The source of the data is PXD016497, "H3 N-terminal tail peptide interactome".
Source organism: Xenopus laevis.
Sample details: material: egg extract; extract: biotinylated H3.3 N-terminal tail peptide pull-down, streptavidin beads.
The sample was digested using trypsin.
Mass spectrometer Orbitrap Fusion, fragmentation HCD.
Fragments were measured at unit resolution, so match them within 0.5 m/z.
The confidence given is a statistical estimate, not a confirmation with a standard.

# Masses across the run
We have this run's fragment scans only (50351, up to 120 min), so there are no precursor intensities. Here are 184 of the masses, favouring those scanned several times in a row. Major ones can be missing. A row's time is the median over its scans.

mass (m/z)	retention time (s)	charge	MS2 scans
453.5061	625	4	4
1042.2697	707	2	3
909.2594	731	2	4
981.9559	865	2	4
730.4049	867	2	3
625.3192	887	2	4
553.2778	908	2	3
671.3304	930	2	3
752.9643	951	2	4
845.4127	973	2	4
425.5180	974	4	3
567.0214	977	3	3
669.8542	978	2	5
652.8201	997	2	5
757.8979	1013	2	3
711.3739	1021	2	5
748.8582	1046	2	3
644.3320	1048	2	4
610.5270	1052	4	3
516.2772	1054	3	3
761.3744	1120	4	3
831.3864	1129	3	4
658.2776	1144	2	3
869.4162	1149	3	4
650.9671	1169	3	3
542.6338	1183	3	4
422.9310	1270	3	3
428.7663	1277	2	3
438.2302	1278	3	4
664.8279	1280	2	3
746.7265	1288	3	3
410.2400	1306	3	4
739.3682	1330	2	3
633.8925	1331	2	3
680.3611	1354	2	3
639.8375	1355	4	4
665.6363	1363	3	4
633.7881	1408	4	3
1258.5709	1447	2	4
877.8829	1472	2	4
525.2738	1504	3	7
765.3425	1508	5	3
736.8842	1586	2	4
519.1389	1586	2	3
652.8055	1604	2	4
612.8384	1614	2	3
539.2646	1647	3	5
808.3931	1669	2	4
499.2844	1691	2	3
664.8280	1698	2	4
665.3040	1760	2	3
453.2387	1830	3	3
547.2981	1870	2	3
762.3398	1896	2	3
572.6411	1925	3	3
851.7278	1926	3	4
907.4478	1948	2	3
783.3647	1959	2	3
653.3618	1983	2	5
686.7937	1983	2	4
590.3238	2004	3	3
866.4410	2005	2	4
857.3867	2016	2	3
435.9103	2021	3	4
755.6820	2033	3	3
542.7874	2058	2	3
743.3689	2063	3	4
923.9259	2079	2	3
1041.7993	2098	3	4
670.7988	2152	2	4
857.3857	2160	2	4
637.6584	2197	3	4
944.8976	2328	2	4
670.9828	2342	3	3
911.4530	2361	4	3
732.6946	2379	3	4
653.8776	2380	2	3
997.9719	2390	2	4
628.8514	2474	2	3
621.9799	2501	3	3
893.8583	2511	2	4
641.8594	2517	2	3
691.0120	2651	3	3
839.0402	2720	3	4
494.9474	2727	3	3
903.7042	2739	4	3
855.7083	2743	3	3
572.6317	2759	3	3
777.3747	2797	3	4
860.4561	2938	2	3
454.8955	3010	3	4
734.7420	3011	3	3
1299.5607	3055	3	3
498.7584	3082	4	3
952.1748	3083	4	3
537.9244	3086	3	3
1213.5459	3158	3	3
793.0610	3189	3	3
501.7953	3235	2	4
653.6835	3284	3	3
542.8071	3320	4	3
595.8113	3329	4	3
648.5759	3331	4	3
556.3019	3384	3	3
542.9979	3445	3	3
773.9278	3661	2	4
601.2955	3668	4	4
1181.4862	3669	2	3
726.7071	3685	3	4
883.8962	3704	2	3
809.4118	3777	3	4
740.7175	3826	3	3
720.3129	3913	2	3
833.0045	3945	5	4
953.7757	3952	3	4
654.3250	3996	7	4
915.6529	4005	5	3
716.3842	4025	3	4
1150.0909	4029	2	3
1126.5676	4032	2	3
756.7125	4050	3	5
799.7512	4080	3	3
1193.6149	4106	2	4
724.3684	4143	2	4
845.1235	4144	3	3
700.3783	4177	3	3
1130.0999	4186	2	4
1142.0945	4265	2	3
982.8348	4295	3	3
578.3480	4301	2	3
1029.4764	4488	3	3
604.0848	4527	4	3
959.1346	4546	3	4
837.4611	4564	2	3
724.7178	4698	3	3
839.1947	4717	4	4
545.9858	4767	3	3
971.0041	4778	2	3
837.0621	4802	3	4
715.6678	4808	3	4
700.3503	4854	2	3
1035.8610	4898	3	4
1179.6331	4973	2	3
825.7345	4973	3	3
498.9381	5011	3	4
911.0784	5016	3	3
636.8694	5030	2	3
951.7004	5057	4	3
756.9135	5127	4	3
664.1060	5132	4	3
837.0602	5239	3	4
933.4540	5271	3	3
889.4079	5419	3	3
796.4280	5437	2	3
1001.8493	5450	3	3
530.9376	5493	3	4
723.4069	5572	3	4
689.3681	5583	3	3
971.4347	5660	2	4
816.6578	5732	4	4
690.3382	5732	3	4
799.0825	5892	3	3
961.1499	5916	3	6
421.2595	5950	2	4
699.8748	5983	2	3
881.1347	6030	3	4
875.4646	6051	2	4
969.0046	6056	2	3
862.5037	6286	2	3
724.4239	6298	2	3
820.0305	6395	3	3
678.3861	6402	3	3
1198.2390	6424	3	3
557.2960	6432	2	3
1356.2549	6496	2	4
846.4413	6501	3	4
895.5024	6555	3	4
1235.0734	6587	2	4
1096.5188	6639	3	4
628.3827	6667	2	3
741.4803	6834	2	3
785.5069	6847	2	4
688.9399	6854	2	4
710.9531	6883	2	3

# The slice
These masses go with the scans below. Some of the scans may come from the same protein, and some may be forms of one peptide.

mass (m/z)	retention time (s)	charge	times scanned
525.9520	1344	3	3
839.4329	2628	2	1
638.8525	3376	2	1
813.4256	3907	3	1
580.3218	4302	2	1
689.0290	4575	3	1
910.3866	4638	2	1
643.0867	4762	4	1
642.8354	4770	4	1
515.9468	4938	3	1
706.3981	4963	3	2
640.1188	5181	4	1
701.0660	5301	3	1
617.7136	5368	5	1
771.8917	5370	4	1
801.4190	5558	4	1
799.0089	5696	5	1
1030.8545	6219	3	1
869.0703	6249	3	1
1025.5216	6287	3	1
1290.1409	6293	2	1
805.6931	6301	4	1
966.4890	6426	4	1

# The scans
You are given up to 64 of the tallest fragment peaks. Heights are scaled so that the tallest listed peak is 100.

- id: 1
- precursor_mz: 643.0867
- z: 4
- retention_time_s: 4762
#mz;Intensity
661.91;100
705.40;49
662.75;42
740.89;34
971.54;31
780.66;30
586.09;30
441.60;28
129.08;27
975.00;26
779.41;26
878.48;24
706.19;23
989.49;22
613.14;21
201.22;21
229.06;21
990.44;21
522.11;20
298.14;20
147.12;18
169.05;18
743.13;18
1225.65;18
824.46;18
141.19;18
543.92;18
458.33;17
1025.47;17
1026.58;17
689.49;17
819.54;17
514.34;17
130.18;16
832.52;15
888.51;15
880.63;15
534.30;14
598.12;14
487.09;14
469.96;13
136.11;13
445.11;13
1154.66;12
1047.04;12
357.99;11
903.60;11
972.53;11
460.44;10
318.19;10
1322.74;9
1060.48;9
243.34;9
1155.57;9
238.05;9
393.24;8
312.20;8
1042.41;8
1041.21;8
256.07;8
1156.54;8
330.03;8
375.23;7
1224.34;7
First choice: IDLQRDFTVASPAEFVTRFGGNK picked at isotope +1
Match probability: 99%
Other contenders: none found
Labelled peaks: 147.12 [y1]; 318.19 [y3]; 375.23 [y4]; 522.11 [y5]; 779.41 [y7]; 878.48 [y8]; 1025.47 [y9]; 1225.65 [y11]; 1322.74 [y12]; 661.91 [y12++]; 441.60 [y12+++]; 705.40 [y13++]; 740.89 [y14++]; 743.13 [y20+++]; 780.66 [y21+++]; 229.06 [b2]; 888.51 [b7]; 989.49 [b8]; 129.08 [y1-H2O]; 1041.21 [y19-H2O++]; 971.54 [b8-H2O or y18++]; 1154.66 [y10 or b21++]

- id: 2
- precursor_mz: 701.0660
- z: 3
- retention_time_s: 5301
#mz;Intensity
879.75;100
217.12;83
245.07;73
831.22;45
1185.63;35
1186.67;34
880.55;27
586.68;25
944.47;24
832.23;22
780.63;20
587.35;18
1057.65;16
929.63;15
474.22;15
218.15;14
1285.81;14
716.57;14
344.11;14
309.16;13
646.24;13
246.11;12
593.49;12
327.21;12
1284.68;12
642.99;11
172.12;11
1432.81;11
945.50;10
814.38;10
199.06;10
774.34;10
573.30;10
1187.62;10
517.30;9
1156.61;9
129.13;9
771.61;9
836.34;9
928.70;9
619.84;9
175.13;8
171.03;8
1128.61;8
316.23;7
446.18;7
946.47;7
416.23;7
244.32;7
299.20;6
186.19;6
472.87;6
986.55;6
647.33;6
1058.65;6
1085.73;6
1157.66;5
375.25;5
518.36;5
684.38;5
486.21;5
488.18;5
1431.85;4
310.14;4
First choice: MLVPTQFVGAIIGKEGATIR
Match probability: 99%
Other contenders: none found
Labelled peaks: 175.13 [y1]; 517.30 [y5]; 646.24 [y6]; 774.34 [y7]; 416.23 [y8++]; 944.47 [y9]; 472.87 [y9++]; 1057.65 [y10]; 1128.61 [y11]; 1185.63 [y12]; 593.49 [y12++]; 1284.68 [y13]; 642.99 [y13++]; 1431.85 [y14]; 716.57 [y14++]; 780.63 [y15++]; 879.75 [y17++]; 586.68 [y17+++]; 619.84 [y18+++]; 245.07 [b2]; 344.11 [b3]; 814.38 [y8-NH3]; 771.61 [y15-H2O++]; 217.12 [a2]; 316.23 [a3]; 831.22 [y16++ or y8]; 647.33 [y6 isotope]; 1058.65 [y10 isotope]

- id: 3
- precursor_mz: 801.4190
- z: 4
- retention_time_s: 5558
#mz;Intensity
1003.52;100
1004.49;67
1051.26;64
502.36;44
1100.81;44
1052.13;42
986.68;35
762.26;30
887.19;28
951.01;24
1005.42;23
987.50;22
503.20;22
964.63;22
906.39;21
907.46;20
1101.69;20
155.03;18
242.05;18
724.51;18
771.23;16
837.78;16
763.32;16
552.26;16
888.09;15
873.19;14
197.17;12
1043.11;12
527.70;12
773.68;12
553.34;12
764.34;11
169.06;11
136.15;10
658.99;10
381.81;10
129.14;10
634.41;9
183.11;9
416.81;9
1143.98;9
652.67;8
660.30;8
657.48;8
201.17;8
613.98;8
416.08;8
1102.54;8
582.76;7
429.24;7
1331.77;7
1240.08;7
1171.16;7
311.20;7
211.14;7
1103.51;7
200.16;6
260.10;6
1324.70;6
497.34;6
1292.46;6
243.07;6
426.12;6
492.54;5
First choice: KVNNAEDFPNLFRQVQAEVPGSPIFVMR
Match probability: 90%
Other contenders: none found
Labelled peaks: 552.26 [y4]; 762.26 [y6]; 381.81 [y6++]; 906.39 [y8]; 1003.52 [y9]; 502.36 [y9++]; 771.23 [b7]; 773.68 [b13++]; 837.78 [b14++]; 887.19 [b15++]; 951.01 [b16++]; 634.41 [b16+++]; 986.68 [b17++]; 1051.26 [b18++]; 1100.81 [b19++]; 211.14 [b2-NH3]; 200.16 [a2]; 763.32 [y6 isotope]; 1004.49 [y9 isotope]

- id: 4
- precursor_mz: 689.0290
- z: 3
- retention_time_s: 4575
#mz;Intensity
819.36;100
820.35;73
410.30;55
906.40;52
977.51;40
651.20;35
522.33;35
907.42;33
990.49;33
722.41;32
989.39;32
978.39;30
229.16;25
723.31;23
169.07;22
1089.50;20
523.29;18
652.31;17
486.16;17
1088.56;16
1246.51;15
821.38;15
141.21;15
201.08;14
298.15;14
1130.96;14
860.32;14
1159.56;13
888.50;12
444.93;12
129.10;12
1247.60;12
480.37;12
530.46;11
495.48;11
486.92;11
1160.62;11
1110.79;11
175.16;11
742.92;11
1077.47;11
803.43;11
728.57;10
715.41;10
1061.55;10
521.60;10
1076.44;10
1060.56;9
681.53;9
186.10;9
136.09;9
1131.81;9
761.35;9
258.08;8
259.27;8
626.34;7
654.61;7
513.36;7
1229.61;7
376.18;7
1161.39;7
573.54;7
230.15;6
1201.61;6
First choice: IDLQRDFTVASPAEFVTR
Match probability: 99%
Other contenders: none found
Labelled peaks: 175.16 [y1]; 522.33 [y4]; 651.20 [y5]; 722.41 [y6]; 819.36 [y7]; 410.30 [y7++]; 906.40 [y8]; 977.51 [y9]; 1076.44 [y10]; 229.16 [b2]; 626.34 [b5]; 888.50 [b7]; 444.93 [b7++]; 989.39 [b8]; 495.48 [b8++]; 1088.56 [b9]; 1159.56 [b10]; 1246.51 [b11]; 258.08 [y2-H2O]; 480.37 [y9-H2O++]; 1229.61 [b11-NH3]; 201.08 [a2]; 652.31 [y5 isotope]; 907.42 [y8 isotope]; 978.39 [y9 isotope]; 1160.62 [b10 isotope]; 1247.60 [b11 isotope]

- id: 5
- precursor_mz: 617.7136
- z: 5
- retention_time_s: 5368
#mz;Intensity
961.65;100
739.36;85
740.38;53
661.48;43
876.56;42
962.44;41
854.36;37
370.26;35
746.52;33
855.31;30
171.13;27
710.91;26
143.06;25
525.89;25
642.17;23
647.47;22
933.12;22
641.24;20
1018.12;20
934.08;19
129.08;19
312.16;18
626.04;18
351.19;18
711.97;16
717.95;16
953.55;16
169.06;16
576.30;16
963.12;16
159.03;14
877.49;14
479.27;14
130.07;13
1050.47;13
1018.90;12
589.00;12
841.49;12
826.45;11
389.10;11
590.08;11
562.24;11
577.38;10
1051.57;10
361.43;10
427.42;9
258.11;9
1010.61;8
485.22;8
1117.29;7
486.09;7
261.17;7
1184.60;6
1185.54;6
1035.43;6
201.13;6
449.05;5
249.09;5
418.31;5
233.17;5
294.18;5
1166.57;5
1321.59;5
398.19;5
First choice: IGLAEEIRHMFHVAWEDPVDPYKGFK
Match probability: 99%
Other contenders: none found
Labelled peaks: 294.18 [y2]; 351.19 [y3]; 479.27 [y4]; 739.36 [y6]; 370.26 [y6++]; 854.36 [y7]; 953.55 [y8]; 1050.47 [y9]; 525.89 [y9++]; 171.13 [b2]; 576.30 [b10++]; 717.95 [b12++]; 1018.12 [b17++]; 129.08 [y1-H2O]; 143.06 [a2]; 159.03 [imm W]; 740.38 [y6 isotope]; 1051.57 [y9 isotope]

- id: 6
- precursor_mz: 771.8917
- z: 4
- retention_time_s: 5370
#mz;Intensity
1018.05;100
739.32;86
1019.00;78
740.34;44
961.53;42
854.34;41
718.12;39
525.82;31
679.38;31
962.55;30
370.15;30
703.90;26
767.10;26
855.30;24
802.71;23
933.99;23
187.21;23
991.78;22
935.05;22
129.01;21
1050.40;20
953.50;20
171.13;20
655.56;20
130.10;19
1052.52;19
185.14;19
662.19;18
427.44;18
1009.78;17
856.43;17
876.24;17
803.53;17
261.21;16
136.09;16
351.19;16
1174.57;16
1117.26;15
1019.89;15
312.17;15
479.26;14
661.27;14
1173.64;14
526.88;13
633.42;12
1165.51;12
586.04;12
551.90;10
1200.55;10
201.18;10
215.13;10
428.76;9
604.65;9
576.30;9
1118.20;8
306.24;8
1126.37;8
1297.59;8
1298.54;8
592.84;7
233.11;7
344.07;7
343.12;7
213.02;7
Same neutral mass as scan 5, in a different charge state and at about the same time. The peaks in common include scan 5's y3, y4, y6, y6++, y7, y8, y9 and y9++.
First choice: IGLAEEIRHMFHVAWEDPVDPYKGFK
Match probability: 99%
Other contenders: none found
Labelled peaks: 351.19 [y3]; 479.26 [y4]; 739.32 [y6]; 370.15 [y6++]; 854.34 [y7]; 953.50 [y8]; 1050.40 [y9]; 525.82 [y9++]; 1165.51 [y10]; 171.13 [b2]; 1297.59 [b11]; 718.12 [b12++]; 802.71 [b14++]; 1018.05 [b17++]; 679.38 [b17+++]; 1173.64 [b20++]; 129.01 [y1-H2O]; 136.09 [imm Y]; 740.34 [y6 isotope]; 855.30 [y7 isotope]; 1298.54 [b11 isotope]

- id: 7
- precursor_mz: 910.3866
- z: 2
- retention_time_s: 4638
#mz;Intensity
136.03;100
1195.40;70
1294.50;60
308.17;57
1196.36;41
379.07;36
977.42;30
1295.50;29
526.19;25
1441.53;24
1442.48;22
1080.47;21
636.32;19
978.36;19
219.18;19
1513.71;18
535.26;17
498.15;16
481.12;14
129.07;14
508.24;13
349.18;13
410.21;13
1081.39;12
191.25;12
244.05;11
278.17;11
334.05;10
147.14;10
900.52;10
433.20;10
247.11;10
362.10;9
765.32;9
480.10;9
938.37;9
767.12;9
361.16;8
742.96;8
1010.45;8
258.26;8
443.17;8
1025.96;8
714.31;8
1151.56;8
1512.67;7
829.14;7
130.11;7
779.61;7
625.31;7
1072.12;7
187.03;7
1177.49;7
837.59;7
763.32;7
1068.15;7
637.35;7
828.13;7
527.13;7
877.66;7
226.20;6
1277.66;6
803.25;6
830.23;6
First choice: SGYAFVDCPDETWAMK
Match probability: 99%
Other contenders: none found
Labelled peaks: 147.14 [y1]; 278.17 [y2]; 349.18 [y3]; 535.26 [y4]; 636.32 [y5]; 765.32 [y6]; 977.42 [y8]; 1080.47 [y9]; 1195.40 [y10]; 1294.50 [y11]; 1441.53 [y12]; 1512.67 [y13]; 308.17 [b3]; 379.07 [b4]; 526.19 [b5]; 625.31 [b6]; 129.07 [y1-H2O]; 1177.49 [y10-H2O]; 361.16 [b4-H2O]; 508.24 [b5-H2O]; 498.15 [a5]; 136.03 [imm Y]; 527.13 [b5 isotope]; 637.35 [y5 isotope]; 978.36 [y8 isotope]; 1081.39 [y9 isotope]; 1196.36 [y10 isotope]; 1295.50 [y11 isotope]; 1442.48 [y12 isotope]

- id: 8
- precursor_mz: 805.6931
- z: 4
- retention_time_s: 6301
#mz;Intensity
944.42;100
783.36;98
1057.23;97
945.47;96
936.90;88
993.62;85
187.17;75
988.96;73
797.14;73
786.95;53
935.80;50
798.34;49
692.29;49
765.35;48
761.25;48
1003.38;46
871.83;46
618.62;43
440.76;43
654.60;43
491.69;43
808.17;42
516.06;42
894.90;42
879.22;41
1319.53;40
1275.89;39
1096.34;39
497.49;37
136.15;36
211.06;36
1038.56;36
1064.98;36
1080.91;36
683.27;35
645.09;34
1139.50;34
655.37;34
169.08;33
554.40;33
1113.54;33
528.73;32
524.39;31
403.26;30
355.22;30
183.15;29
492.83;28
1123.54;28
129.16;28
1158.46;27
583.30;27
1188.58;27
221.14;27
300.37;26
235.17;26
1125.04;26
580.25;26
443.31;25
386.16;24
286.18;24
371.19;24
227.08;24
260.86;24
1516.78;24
First choice: TLRDPSLPLLELQDIMTSVSGRIPPNVEK picked at isotope +1
Match probability: 90%
Other contenders: none found
Labelled peaks: 683.27 [y6]; 871.83 [y16++]; 935.80 [y17++]; 1057.23 [y19++]; 1113.54 [y20++]; 371.19 [b3]; 583.30 [b5]; 783.36 [b7]; 440.76 [b8++]; 993.62 [b9]; 497.49 [b9++]; 129.16 [y1-H2O]; 1125.04 [b21-H2O++]; 187.17 [a2]

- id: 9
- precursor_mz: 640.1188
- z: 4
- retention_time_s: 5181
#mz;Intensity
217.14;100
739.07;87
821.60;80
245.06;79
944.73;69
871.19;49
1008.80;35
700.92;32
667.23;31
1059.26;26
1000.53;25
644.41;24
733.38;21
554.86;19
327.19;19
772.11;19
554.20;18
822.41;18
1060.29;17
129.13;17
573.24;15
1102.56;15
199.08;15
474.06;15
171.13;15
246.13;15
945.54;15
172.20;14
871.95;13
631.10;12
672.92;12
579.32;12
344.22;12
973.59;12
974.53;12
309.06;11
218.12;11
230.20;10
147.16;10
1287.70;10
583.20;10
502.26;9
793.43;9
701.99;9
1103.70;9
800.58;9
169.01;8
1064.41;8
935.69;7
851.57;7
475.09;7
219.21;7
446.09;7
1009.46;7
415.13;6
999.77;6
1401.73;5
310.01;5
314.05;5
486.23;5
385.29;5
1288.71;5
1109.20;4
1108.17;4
Compared with scan 2, this peptide measures about 456.27 Da heavier. Recurring here: scan 2's b2 and b3. Moved by the same mass, divided by the ion's charge: that scan's y6 to 1102.56 (y10 here), y8++ to 644.41 (y12++ here), y9++ to 700.92 (y13++ here), y13++ to 871.19 (y17++ here), y14++ to 944.73 (y18++ here).
First choice: MLVPTQFVGAIIGKEGATIRNITK
Match probability: 99%
Other contenders: none found
Labelled peaks: 147.16 [y1]; 1102.56 [y10]; 1287.70 [y12]; 644.41 [y12++]; 700.92 [y13++]; 871.19 [y17++]; 944.73 [y18++]; 1008.80 [y19++]; 672.92 [y19+++]; 1059.26 [y20++]; 739.07 [y21+++]; 772.11 [y22+++]; 245.06 [b2]; 344.22 [b3]; 579.32 [b11++]; 129.13 [y1-H2O]; 230.20 [y2-H2O]; 935.69 [y18-H2O++]; 999.77 [y19-H2O++]; 217.14 [a2]; 793.43 [y15++ or b15++]; 821.60 [y16++ or b16++]; 973.59 [y9 or b9]; 1103.70 [y10 isotope]; 1288.71 [y12 isotope]

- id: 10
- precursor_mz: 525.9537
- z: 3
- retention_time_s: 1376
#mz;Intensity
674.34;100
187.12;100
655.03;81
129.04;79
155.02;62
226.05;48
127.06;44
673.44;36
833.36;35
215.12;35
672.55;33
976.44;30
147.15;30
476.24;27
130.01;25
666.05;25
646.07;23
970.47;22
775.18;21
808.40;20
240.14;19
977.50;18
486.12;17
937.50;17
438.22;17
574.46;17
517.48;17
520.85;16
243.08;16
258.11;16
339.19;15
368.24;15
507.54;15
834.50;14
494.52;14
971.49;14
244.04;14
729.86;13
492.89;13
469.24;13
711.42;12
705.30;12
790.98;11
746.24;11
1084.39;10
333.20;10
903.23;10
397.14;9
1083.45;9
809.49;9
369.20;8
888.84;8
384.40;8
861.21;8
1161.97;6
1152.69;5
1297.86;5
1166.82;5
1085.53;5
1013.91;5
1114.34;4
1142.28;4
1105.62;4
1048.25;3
First choice: GPLPQIHSTALQGEK
Match probability: 99%
Other contenders: none found
Labelled peaks: 147.15 [y1]; 333.20 [y3]; 574.46 [y5]; 746.24 [y7]; 833.36 [y8]; 970.47 [y9]; 486.12 [y9++]; 1083.45 [y10]; 655.03 [y12++]; 711.42 [y13++]; 155.02 [b2]; 129.04 [y1-H2O]; 258.11 [y2-H2O]; 476.24 [b5-NH3]; 492.89 [b10-H2O++]; 127.06 [a2]; 240.14 [a3]; 834.50 [y8 isotope]; 971.49 [y9 isotope]

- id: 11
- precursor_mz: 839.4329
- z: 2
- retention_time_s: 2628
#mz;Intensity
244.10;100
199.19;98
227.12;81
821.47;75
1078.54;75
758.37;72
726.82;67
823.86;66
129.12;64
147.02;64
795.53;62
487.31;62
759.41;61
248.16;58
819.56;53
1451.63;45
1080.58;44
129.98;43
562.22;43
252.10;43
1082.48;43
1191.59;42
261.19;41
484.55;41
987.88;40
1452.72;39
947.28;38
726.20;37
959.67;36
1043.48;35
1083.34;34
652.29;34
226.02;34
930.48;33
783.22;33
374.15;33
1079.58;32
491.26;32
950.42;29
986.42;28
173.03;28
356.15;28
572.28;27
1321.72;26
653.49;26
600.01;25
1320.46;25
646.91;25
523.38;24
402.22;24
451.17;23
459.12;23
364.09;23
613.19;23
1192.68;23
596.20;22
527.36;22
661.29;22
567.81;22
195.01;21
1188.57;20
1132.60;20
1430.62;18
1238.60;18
First choice: IIMEIMQKEAQDTK
Match probability: 99%
Other contenders: none found
Labelled peaks: 147.02 [y1]; 248.16 [y2]; 491.26 [y4]; 562.22 [y5]; 819.56 [y7]; 947.28 [y8]; 1078.54 [y9]; 1191.59 [y10]; 596.20 [y10++]; 1320.46 [y11]; 661.29 [y11++]; 1451.63 [y12]; 726.20 [y12++]; 783.22 [y13++]; 227.12 [b2]; 487.31 [b4]; 1430.62 [b12]; 129.12 [y1-H2O]; 199.19 [a2]; 459.12 [a4]; 572.28 [a5]; 1079.58 [y9 isotope]; 1192.68 [y10 isotope]; 1452.72 [y12 isotope]

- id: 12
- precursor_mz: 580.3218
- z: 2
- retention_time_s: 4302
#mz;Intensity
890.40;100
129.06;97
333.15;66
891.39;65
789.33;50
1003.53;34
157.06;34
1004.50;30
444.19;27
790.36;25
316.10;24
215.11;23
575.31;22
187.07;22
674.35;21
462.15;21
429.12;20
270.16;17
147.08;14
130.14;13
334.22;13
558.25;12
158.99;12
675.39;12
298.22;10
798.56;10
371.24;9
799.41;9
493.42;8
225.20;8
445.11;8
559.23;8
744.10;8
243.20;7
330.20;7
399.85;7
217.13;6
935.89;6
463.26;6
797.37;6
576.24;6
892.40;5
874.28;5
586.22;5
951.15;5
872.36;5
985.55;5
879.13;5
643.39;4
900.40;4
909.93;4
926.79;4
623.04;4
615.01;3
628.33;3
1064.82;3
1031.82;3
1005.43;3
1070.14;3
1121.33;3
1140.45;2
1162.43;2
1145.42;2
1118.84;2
First choice: GVITDVIEWK
Match probability: 99%
Other contenders: none found
Labelled peaks: 147.08 [y1]; 333.15 [y2]; 462.15 [y3]; 575.31 [y4]; 674.35 [y5]; 789.33 [y6]; 890.40 [y7]; 1003.53 [y8]; 157.06 [b2]; 270.16 [b3]; 371.24 [b4]; 316.10 [y2-NH3]; 444.19 [y3-H2O]; 558.25 [y4-NH3]; 872.36 [y7-H2O]; 493.42 [y8-H2O++]; 129.06 [a2]; 158.99 [imm W]; 445.11 [y3-H2O isotope]; 463.26 [y3 isotope]; 576.24 [y4 isotope]; 675.39 [y5 isotope]; 790.36 [y6 isotope]; 891.39 [y7 isotope]

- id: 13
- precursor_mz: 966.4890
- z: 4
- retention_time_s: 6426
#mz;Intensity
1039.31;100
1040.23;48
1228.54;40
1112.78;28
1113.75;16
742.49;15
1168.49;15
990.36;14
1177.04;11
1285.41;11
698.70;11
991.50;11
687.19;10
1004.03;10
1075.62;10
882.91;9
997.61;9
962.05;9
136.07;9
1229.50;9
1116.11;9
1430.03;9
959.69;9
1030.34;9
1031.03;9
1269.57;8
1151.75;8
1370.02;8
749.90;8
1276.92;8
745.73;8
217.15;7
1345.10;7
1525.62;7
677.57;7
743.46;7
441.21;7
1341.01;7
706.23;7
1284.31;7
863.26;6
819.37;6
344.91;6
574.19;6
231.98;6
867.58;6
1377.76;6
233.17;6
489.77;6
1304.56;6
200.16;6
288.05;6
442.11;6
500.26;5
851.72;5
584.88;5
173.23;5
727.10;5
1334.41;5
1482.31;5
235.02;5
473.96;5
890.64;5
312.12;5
First choice: EMAQYASNITSVLCQFPSQQIANILDSHAATLNRK
Match probability: 90%
Other contenders: none found
Labelled peaks: 997.61 [y9]; 727.10 [y13++]; 882.91 [y16++]; 1039.31 [y19++]; 742.49 [y20+++]; 1177.04 [y21++]; 1228.54 [y22++]; 1334.41 [y24++]; 1377.76 [y25++]; 1030.34 [y19-H2O++]; 687.19 [y19-H2O+++]; 1112.78 [y20++ or y10]; 1168.49 [a11 or y21-NH3++]; 962.05 [p-H2O++++]; 136.07 [imm Y]

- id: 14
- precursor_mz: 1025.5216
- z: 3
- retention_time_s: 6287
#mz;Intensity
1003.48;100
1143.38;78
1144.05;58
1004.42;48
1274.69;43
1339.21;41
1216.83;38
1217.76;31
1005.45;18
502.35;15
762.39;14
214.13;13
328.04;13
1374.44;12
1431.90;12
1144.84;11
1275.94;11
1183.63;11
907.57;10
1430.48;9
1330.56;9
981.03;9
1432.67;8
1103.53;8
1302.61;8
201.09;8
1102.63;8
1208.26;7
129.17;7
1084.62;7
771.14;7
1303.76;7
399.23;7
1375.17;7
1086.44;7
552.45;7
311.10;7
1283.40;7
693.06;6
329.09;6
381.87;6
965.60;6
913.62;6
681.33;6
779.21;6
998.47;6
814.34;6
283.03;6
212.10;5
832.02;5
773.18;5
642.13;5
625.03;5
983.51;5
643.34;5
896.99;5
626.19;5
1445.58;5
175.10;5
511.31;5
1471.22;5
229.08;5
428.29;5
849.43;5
Relative to scan 3, the neutral mass is about 128.10 Da lighter. The peaks in common include that scan's y6, y6++, y9 and y9++.
First choice: VNNAEDFPNLFRQVQAEVPGSPIFVMR
Match probability: 99%
Other contenders: none found
Labelled peaks: 175.10 [y1]; 762.39 [y6]; 381.87 [y6++]; 849.43 [y7]; 1003.48 [y9]; 502.35 [y9++]; 1102.63 [y10]; 1302.61 [y12]; 907.57 [y16++]; 981.03 [y17++]; 1143.38 [y20++]; 1216.83 [y21++]; 1374.44 [y24++]; 214.13 [b2]; 328.04 [b3]; 399.23 [b4]; 1084.62 [y10-H2O]; 311.10 [b3-NH3]; 1086.44 [a10]; 1004.42 [y9 isotope]; 1303.76 [y12 isotope]

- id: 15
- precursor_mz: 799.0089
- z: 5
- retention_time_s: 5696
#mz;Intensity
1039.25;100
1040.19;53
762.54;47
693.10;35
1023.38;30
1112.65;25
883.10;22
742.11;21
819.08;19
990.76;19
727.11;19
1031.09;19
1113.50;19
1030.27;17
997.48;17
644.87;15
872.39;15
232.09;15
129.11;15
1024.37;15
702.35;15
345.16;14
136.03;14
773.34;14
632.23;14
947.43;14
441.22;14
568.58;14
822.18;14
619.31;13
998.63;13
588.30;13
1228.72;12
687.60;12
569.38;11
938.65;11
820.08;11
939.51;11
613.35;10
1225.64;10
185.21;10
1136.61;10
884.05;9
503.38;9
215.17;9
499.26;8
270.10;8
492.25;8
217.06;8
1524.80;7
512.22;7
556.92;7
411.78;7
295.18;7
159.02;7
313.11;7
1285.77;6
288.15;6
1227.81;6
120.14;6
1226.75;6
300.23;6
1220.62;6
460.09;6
Relative to scan 13, the neutral mass is about 128.08 Da heavier. The peaks in common include that scan's y9, y13++, y16++, y19++ and y20+++.
First choice: KEMAQYASNITSVLCQFPSQQIANILDSHAATLNRK
Match probability: 99%
Other contenders: none found
Labelled peaks: 702.35 [y6]; 773.34 [y7]; 997.48 [y9]; 499.26 [y9++]; 556.92 [y10++]; 1225.64 [y11]; 727.11 [y13++]; 762.54 [y14++]; 883.10 [y16++]; 990.76 [y18++]; 1039.25 [y19++]; 693.10 [y19+++]; 742.11 [y20+++]; 460.09 [b4]; 588.30 [b5]; 822.18 [b7]; 411.78 [b7++]; 1023.38 [b9]; 1136.61 [b10]; 619.31 [b11++]; 129.11 [y1-H2O]; 1220.62 [b11-NH3]; 613.35 [y5-H2O or y11++]; 819.08 [y15++ or y22+++]; 1112.65 [y20++ or y10]; 120.14 [imm F]; 136.03 [imm Y]; 998.63 [y9 isotope]; 1024.37 [b9 isotope]; 1226.75 [y11 isotope]

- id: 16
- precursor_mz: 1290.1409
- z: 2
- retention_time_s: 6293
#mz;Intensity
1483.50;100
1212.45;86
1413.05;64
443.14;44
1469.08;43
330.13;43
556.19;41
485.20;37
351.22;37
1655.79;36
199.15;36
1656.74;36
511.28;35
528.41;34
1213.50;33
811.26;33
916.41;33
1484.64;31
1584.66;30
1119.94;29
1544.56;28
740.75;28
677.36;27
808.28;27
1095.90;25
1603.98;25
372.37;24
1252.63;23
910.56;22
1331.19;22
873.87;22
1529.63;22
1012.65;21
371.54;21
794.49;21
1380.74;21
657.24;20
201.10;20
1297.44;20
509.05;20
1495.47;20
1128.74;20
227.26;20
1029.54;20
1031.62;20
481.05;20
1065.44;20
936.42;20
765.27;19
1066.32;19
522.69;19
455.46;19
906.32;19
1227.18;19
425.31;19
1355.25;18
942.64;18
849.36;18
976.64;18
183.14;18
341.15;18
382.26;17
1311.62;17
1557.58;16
First choice: IIEEAPASIATATVFEQMEQCAVK
Match probability: 99%
Other contenders: none found
Labelled peaks: 677.36 [y6]; 808.28 [y7]; 936.42 [y8]; 1065.44 [y9]; 1212.45 [y10]; 1311.62 [y11]; 1483.50 [y13]; 1584.66 [y14]; 1655.79 [y15]; 1012.65 [y19++]; 227.26 [b2]; 485.20 [b4]; 556.19 [b5]; 811.26 [b8]; 906.32 [b9-H2O]; 199.15 [a2]; 1213.50 [y10 isotope]; 1484.64 [y13 isotope]; 1656.74 [y15 isotope]

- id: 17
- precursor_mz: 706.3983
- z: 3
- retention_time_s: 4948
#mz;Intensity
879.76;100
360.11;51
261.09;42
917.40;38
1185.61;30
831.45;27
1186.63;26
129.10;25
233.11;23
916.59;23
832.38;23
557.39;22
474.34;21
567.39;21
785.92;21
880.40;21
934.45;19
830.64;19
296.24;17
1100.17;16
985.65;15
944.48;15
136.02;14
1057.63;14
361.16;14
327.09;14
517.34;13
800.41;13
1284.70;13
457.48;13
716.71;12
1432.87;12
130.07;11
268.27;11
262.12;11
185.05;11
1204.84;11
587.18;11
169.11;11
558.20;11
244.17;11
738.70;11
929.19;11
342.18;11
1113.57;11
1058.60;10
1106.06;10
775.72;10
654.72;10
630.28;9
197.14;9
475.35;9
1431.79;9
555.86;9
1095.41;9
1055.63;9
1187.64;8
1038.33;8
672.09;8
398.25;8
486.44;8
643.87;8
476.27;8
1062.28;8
Relative to scan 2, this peptide measures about 16.00 Da heavier. Recurring here: scan 2's y5, y9, y10, y12, y13, y14, y14++ and y17++. Moved by the same mass: scan 2's b2 to 261.09, b3 to 360.11.
First choice: M(+15.99)LVPTQFVGAIIGKEGATIR
Match probability: 99%
Other contenders: none found
Labelled peaks: 517.34 [y5]; 831.45 [y8]; 944.48 [y9]; 1057.63 [y10]; 1185.61 [y12]; 1284.70 [y13]; 1431.79 [y14]; 716.71 [y14++]; 879.76 [y17++]; 929.19 [y18++]; 985.65 [y19++]; 261.09 [b2]; 360.11 [b3]; 587.18 [b11++]; 643.87 [b12++]; 342.18 [b3-H2O]; 233.11 [a2]; 361.16 [b3 isotope]; 1058.60 [y10 isotope]; 1186.63 [y12 isotope]

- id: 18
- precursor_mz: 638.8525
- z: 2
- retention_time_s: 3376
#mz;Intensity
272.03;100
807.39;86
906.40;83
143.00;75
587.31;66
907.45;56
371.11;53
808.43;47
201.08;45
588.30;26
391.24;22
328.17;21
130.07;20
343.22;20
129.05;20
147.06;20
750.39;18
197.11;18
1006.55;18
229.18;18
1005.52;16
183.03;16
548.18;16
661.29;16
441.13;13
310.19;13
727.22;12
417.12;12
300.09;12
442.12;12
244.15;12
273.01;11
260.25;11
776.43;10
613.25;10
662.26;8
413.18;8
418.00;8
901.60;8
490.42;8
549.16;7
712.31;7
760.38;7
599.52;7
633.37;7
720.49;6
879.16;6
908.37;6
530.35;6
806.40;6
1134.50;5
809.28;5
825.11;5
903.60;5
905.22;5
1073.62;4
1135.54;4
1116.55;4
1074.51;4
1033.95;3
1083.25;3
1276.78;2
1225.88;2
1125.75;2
First choice: AAEVVGYPVMIK
Match probability: 99%
Other contenders: none found
Labelled peaks: 147.06 [y1]; 260.25 [y2]; 391.24 [y3]; 490.42 [y4]; 587.31 [y5]; 750.39 [y6]; 807.39 [y7]; 906.40 [y8]; 1005.52 [y9]; 1134.50 [y10]; 143.00 [b2]; 272.03 [b3]; 371.11 [b4]; 129.05 [y1-H2O]; 130.07 [y1-NH3]; 1116.55 [y10-H2O]; 244.15 [a3]; 343.22 [a4]; 588.30 [y5 isotope]; 808.43 [y7 isotope]; 907.45 [y8 isotope]; 1135.54 [y10 isotope]

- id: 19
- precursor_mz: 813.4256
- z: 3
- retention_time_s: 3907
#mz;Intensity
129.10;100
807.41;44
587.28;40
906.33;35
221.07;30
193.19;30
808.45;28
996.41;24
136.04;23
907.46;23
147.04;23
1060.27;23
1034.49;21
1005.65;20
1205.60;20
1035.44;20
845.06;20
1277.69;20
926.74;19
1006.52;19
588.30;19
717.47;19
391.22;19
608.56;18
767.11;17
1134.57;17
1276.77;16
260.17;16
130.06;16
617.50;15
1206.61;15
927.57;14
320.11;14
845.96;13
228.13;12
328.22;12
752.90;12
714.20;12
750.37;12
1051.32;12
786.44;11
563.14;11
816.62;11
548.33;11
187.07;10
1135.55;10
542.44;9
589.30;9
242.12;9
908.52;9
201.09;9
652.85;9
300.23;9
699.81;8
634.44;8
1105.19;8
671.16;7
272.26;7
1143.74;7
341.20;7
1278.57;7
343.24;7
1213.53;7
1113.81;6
Against scan 18, the neutral mass is about 1161.56 Da heavier. The peaks in common include scan 18's y2, y3, y5, y6, y7, y8, y9 and y10.
First choice: GYVKDADDGLKAAEVVGYPVMIK
Match probability: 99%
Other contenders: none found
Labelled peaks: 147.04 [y1]; 260.17 [y2]; 391.22 [y3]; 587.28 [y5]; 750.37 [y6]; 807.41 [y7]; 906.33 [y8]; 1005.65 [y9]; 1134.57 [y10]; 1205.60 [y11]; 1276.77 [y12]; 996.41 [y19++]; 1060.27 [y20++]; 221.07 [b2]; 320.11 [b3]; 563.14 [b5]; 634.44 [b6]; 1034.49 [b10]; 617.50 [b12++]; 652.85 [b13++]; 717.47 [b14++]; 767.11 [b15++]; 816.62 [b16++]; 845.06 [b17++]; 926.74 [b18++]; 129.10 [y1-H2O]; 242.12 [y2-H2O]; 136.04 [imm Y]; 588.30 [y5 isotope]; 808.45 [y7 isotope]; 907.46 [y8 isotope]; 1135.55 [y10 isotope]; 1206.61 [y11 isotope]

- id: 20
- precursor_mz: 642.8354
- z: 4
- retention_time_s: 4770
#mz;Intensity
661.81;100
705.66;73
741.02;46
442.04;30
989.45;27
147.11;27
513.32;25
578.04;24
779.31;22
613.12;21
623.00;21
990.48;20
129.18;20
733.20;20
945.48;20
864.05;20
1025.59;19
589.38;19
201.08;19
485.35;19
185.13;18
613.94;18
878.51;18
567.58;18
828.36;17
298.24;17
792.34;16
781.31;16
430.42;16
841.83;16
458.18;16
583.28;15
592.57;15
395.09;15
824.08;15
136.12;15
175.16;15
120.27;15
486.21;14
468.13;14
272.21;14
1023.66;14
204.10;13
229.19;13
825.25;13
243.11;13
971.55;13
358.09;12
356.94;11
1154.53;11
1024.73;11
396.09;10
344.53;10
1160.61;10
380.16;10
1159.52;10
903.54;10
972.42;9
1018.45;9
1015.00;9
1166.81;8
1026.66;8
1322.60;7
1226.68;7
Relative to scan 4, this peptide measures about 503.25 Da heavier. Recurring here: scan 4's b2, b8 and b10. Shifted by that mass, divided by the ion's charge: scan 4's y4 to 1025.59 (y9 here), y5 to 1154.53 (y10 here), y7 to 1322.60 (y12 here), y7++ to 661.81 (y12++ here).
First choice: IDLQRDFTVASPAEFVTRFGGNK
Match probability: 99%
Other contenders: none found
Labelled peaks: 147.11 [y1]; 779.31 [y7]; 878.51 [y8]; 1025.59 [y9]; 513.32 [y9++]; 1154.53 [y10]; 578.04 [y10++]; 1322.60 [y12]; 661.81 [y12++]; 442.04 [y12+++]; 705.66 [y13++]; 741.02 [y14++]; 229.19 [b2]; 989.45 [b8]; 1159.52 [b10]; 243.11 [y2-H2O]; 358.09 [y4-NH3]; 971.55 [b8-H2O]; 1015.00 [b18-H2O++]; 201.08 [a2]; 972.42 [b8-H2O isotope]; 990.48 [b8 isotope]; 1026.66 [y9 isotope]

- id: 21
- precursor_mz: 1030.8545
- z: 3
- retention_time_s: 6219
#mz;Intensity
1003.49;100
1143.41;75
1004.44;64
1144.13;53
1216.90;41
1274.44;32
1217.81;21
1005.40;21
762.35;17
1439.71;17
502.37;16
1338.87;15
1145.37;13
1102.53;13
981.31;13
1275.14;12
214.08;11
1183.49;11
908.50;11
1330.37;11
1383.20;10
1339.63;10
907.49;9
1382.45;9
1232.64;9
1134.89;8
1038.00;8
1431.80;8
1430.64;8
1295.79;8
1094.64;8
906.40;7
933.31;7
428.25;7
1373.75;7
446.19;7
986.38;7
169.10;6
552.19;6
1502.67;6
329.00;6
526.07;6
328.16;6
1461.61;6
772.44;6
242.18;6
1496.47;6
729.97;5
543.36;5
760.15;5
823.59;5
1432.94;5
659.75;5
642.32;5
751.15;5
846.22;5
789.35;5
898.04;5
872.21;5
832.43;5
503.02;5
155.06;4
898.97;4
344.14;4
First choice: VNNSEDFPNLFRQVQAEVPGSPIFVMR
Match probability: 99%
Other contenders: none found
Labelled peaks: 552.19 [y4]; 762.35 [y6]; 906.40 [y8]; 1003.49 [y9]; 502.37 [y9++]; 1102.53 [y10]; 1430.64 [y13]; 907.49 [y16++]; 981.31 [y17++]; 1038.00 [y18++]; 1094.64 [y19++]; 1143.41 [y20++]; 1216.90 [y21++]; 1274.44 [y22++]; 1338.87 [y23++]; 1382.45 [y24++]; 1439.71 [y25++]; 1496.47 [y26++]; 214.08 [b2]; 328.16 [b3]; 832.43 [y7-NH3]; 642.32 [b6-NH3]; 789.35 [b7-NH3]; 772.44 [b13-H2O++]; 1004.44 [y9 isotope]; 1431.80 [y13 isotope]

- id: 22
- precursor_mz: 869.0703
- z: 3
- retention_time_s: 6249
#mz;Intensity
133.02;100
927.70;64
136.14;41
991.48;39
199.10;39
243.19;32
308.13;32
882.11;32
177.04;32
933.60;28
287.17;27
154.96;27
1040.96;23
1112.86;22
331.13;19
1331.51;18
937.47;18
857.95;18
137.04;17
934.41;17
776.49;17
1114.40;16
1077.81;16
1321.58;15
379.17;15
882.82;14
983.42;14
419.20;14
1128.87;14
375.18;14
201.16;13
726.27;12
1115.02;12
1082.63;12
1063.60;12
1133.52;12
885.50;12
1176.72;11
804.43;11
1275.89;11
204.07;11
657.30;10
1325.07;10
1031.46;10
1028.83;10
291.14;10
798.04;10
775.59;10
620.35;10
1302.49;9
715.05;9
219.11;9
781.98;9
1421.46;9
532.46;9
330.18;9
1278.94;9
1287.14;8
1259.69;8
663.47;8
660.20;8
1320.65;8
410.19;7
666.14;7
Compared with scan 7, this peptide measures about 785.43 Da heavier. The peaks in common include scan 7's b3 and b4. Shifted by that mass: scan 7's y2 to 1063.60 (y10 here), y4 to 1320.65 (y12 here).
First choice: SGYAFVDCPDETWAMKAIDTLSGK
Match probability: 99%
Other contenders: none found
Labelled peaks: 204.07 [y2]; 291.14 [y3]; 620.35 [y6]; 804.43 [y8]; 1063.60 [y10]; 532.46 [y10++]; 1320.65 [y12]; 882.11 [y16++]; 933.60 [y17++]; 1040.96 [y19++]; 1114.40 [y20++]; 1259.69 [y23++]; 308.13 [b3]; 379.17 [b4]; 136.14 [imm Y]

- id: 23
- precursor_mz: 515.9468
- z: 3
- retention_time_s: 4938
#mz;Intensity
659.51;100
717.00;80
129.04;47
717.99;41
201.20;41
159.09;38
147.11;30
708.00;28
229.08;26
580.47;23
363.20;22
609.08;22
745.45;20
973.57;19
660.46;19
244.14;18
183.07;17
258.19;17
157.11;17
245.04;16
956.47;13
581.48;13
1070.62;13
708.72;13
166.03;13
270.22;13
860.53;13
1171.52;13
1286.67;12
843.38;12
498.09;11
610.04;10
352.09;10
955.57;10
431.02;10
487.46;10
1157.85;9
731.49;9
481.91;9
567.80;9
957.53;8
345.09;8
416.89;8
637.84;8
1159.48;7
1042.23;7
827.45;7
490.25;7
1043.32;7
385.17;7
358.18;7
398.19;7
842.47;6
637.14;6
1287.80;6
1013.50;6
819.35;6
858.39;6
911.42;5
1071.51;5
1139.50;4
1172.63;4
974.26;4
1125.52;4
First choice: IDTGWLDRLISEK
Match probability: 99%
Other contenders: none found
Labelled peaks: 147.11 [y1]; 363.20 [y3]; 745.45 [y6]; 860.53 [y7]; 431.02 [y7++]; 973.57 [y8]; 487.46 [y8++]; 580.47 [y9++]; 609.08 [y10++]; 659.51 [y11++]; 717.00 [y12++]; 229.08 [b2]; 1070.62 [b9]; 129.04 [y1-H2O]; 258.19 [y2-H2O]; 345.09 [y3-H2O]; 842.47 [y7-H2O]; 955.57 [y8-H2O]; 708.00 [y12-H2O++]; 201.20 [a2]; 159.09 [imm W]; 1071.51 [b9 isotope]

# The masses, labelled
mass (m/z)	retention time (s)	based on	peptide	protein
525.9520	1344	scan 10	GPLPQIHSTALQGEK	acaca.S
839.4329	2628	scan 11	IIMEIMQKEAQDTK	igf2bp3-a (or a close relative)
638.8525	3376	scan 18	AAEVVGYPVMIK	acaca.S
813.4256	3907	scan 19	GYVKDADDGLKAAEVVGYPVMIK	acaca.S
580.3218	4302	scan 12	GVITDVIEWK	a variant or close relative of acaca.S
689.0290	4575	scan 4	IDLQRDFTVASPAEFVTR	a variant or close relative of acaca.S
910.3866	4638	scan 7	SGYAFVDCPDETWAMK	igf2bp3-a (or a close relative)
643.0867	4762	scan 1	IDLQRDFTVASPAEFVTRFGGNK picked at isotope +1	a variant or close relative of acaca.S
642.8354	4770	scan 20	IDLQRDFTVASPAEFVTRFGGNK	a variant or close relative of acaca.S
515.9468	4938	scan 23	IDTGWLDRLISEK	acaca.S (or a close relative)
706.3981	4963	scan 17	M(+15.99)LVPTQFVGAIIGKEGATIR	igf2bp3-a (or a close relative)
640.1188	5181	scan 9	MLVPTQFVGAIIGKEGATIRNITK	igf2bp3-a (or a close relative)
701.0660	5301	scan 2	MLVPTQFVGAIIGKEGATIR	igf2bp3-a (or a close relative)
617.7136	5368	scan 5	IGLAEEIRHMFHVAWEDPVDPYKGFK	a variant or close relative of acaca.S
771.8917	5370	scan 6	IGLAEEIRHMFHVAWEDPVDPYKGFK	a variant or close relative of acaca.S
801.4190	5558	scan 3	KVNNAEDFPNLFRQVQAEVPGSPIFVMR	acaca.S
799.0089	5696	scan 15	KEMAQYASNITSVLCQFPSQQIANILDSHAATLNRK	acaca.S
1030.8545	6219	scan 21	VNNSEDFPNLFRQVQAEVPGSPIFVMR	a variant or close relative of acaca.S
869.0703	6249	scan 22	SGYAFVDCPDETWAMKAIDTLSGK	igf2bp3-a (or a close relative)
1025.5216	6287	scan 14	VNNAEDFPNLFRQVQAEVPGSPIFVMR	acaca.S
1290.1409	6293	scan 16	IIEEAPASIATATVFEQMEQCAVK	acaca.S
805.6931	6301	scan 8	TLRDPSLPLLELQDIMTSVSGRIPPNVEK picked at isotope +1	acaca.S
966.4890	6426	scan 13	EMAQYASNITSVLCQFPSQQIANILDSHAATLNRK	acaca.S

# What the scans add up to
- Scans 1, 3, 4, 5, 6, 8, 10, 12, 13, 14, 15, 16, 18, 19, 20, 21 and 23: 15 peptides of acetyl-CoA carboxylase (acaca.S, A0A1L8H7I7) or of its close relatives.
- Scans 2, 7, 9, 11, 17 and 22: 5 peptides of Insulin-like growth factor 2 mRNA-binding protein 3-A (igf2bp3-a, O73932). These scans cover residues 37-60, 210-233 and 269-282 of its 594 residues. Each could also come from a close relative.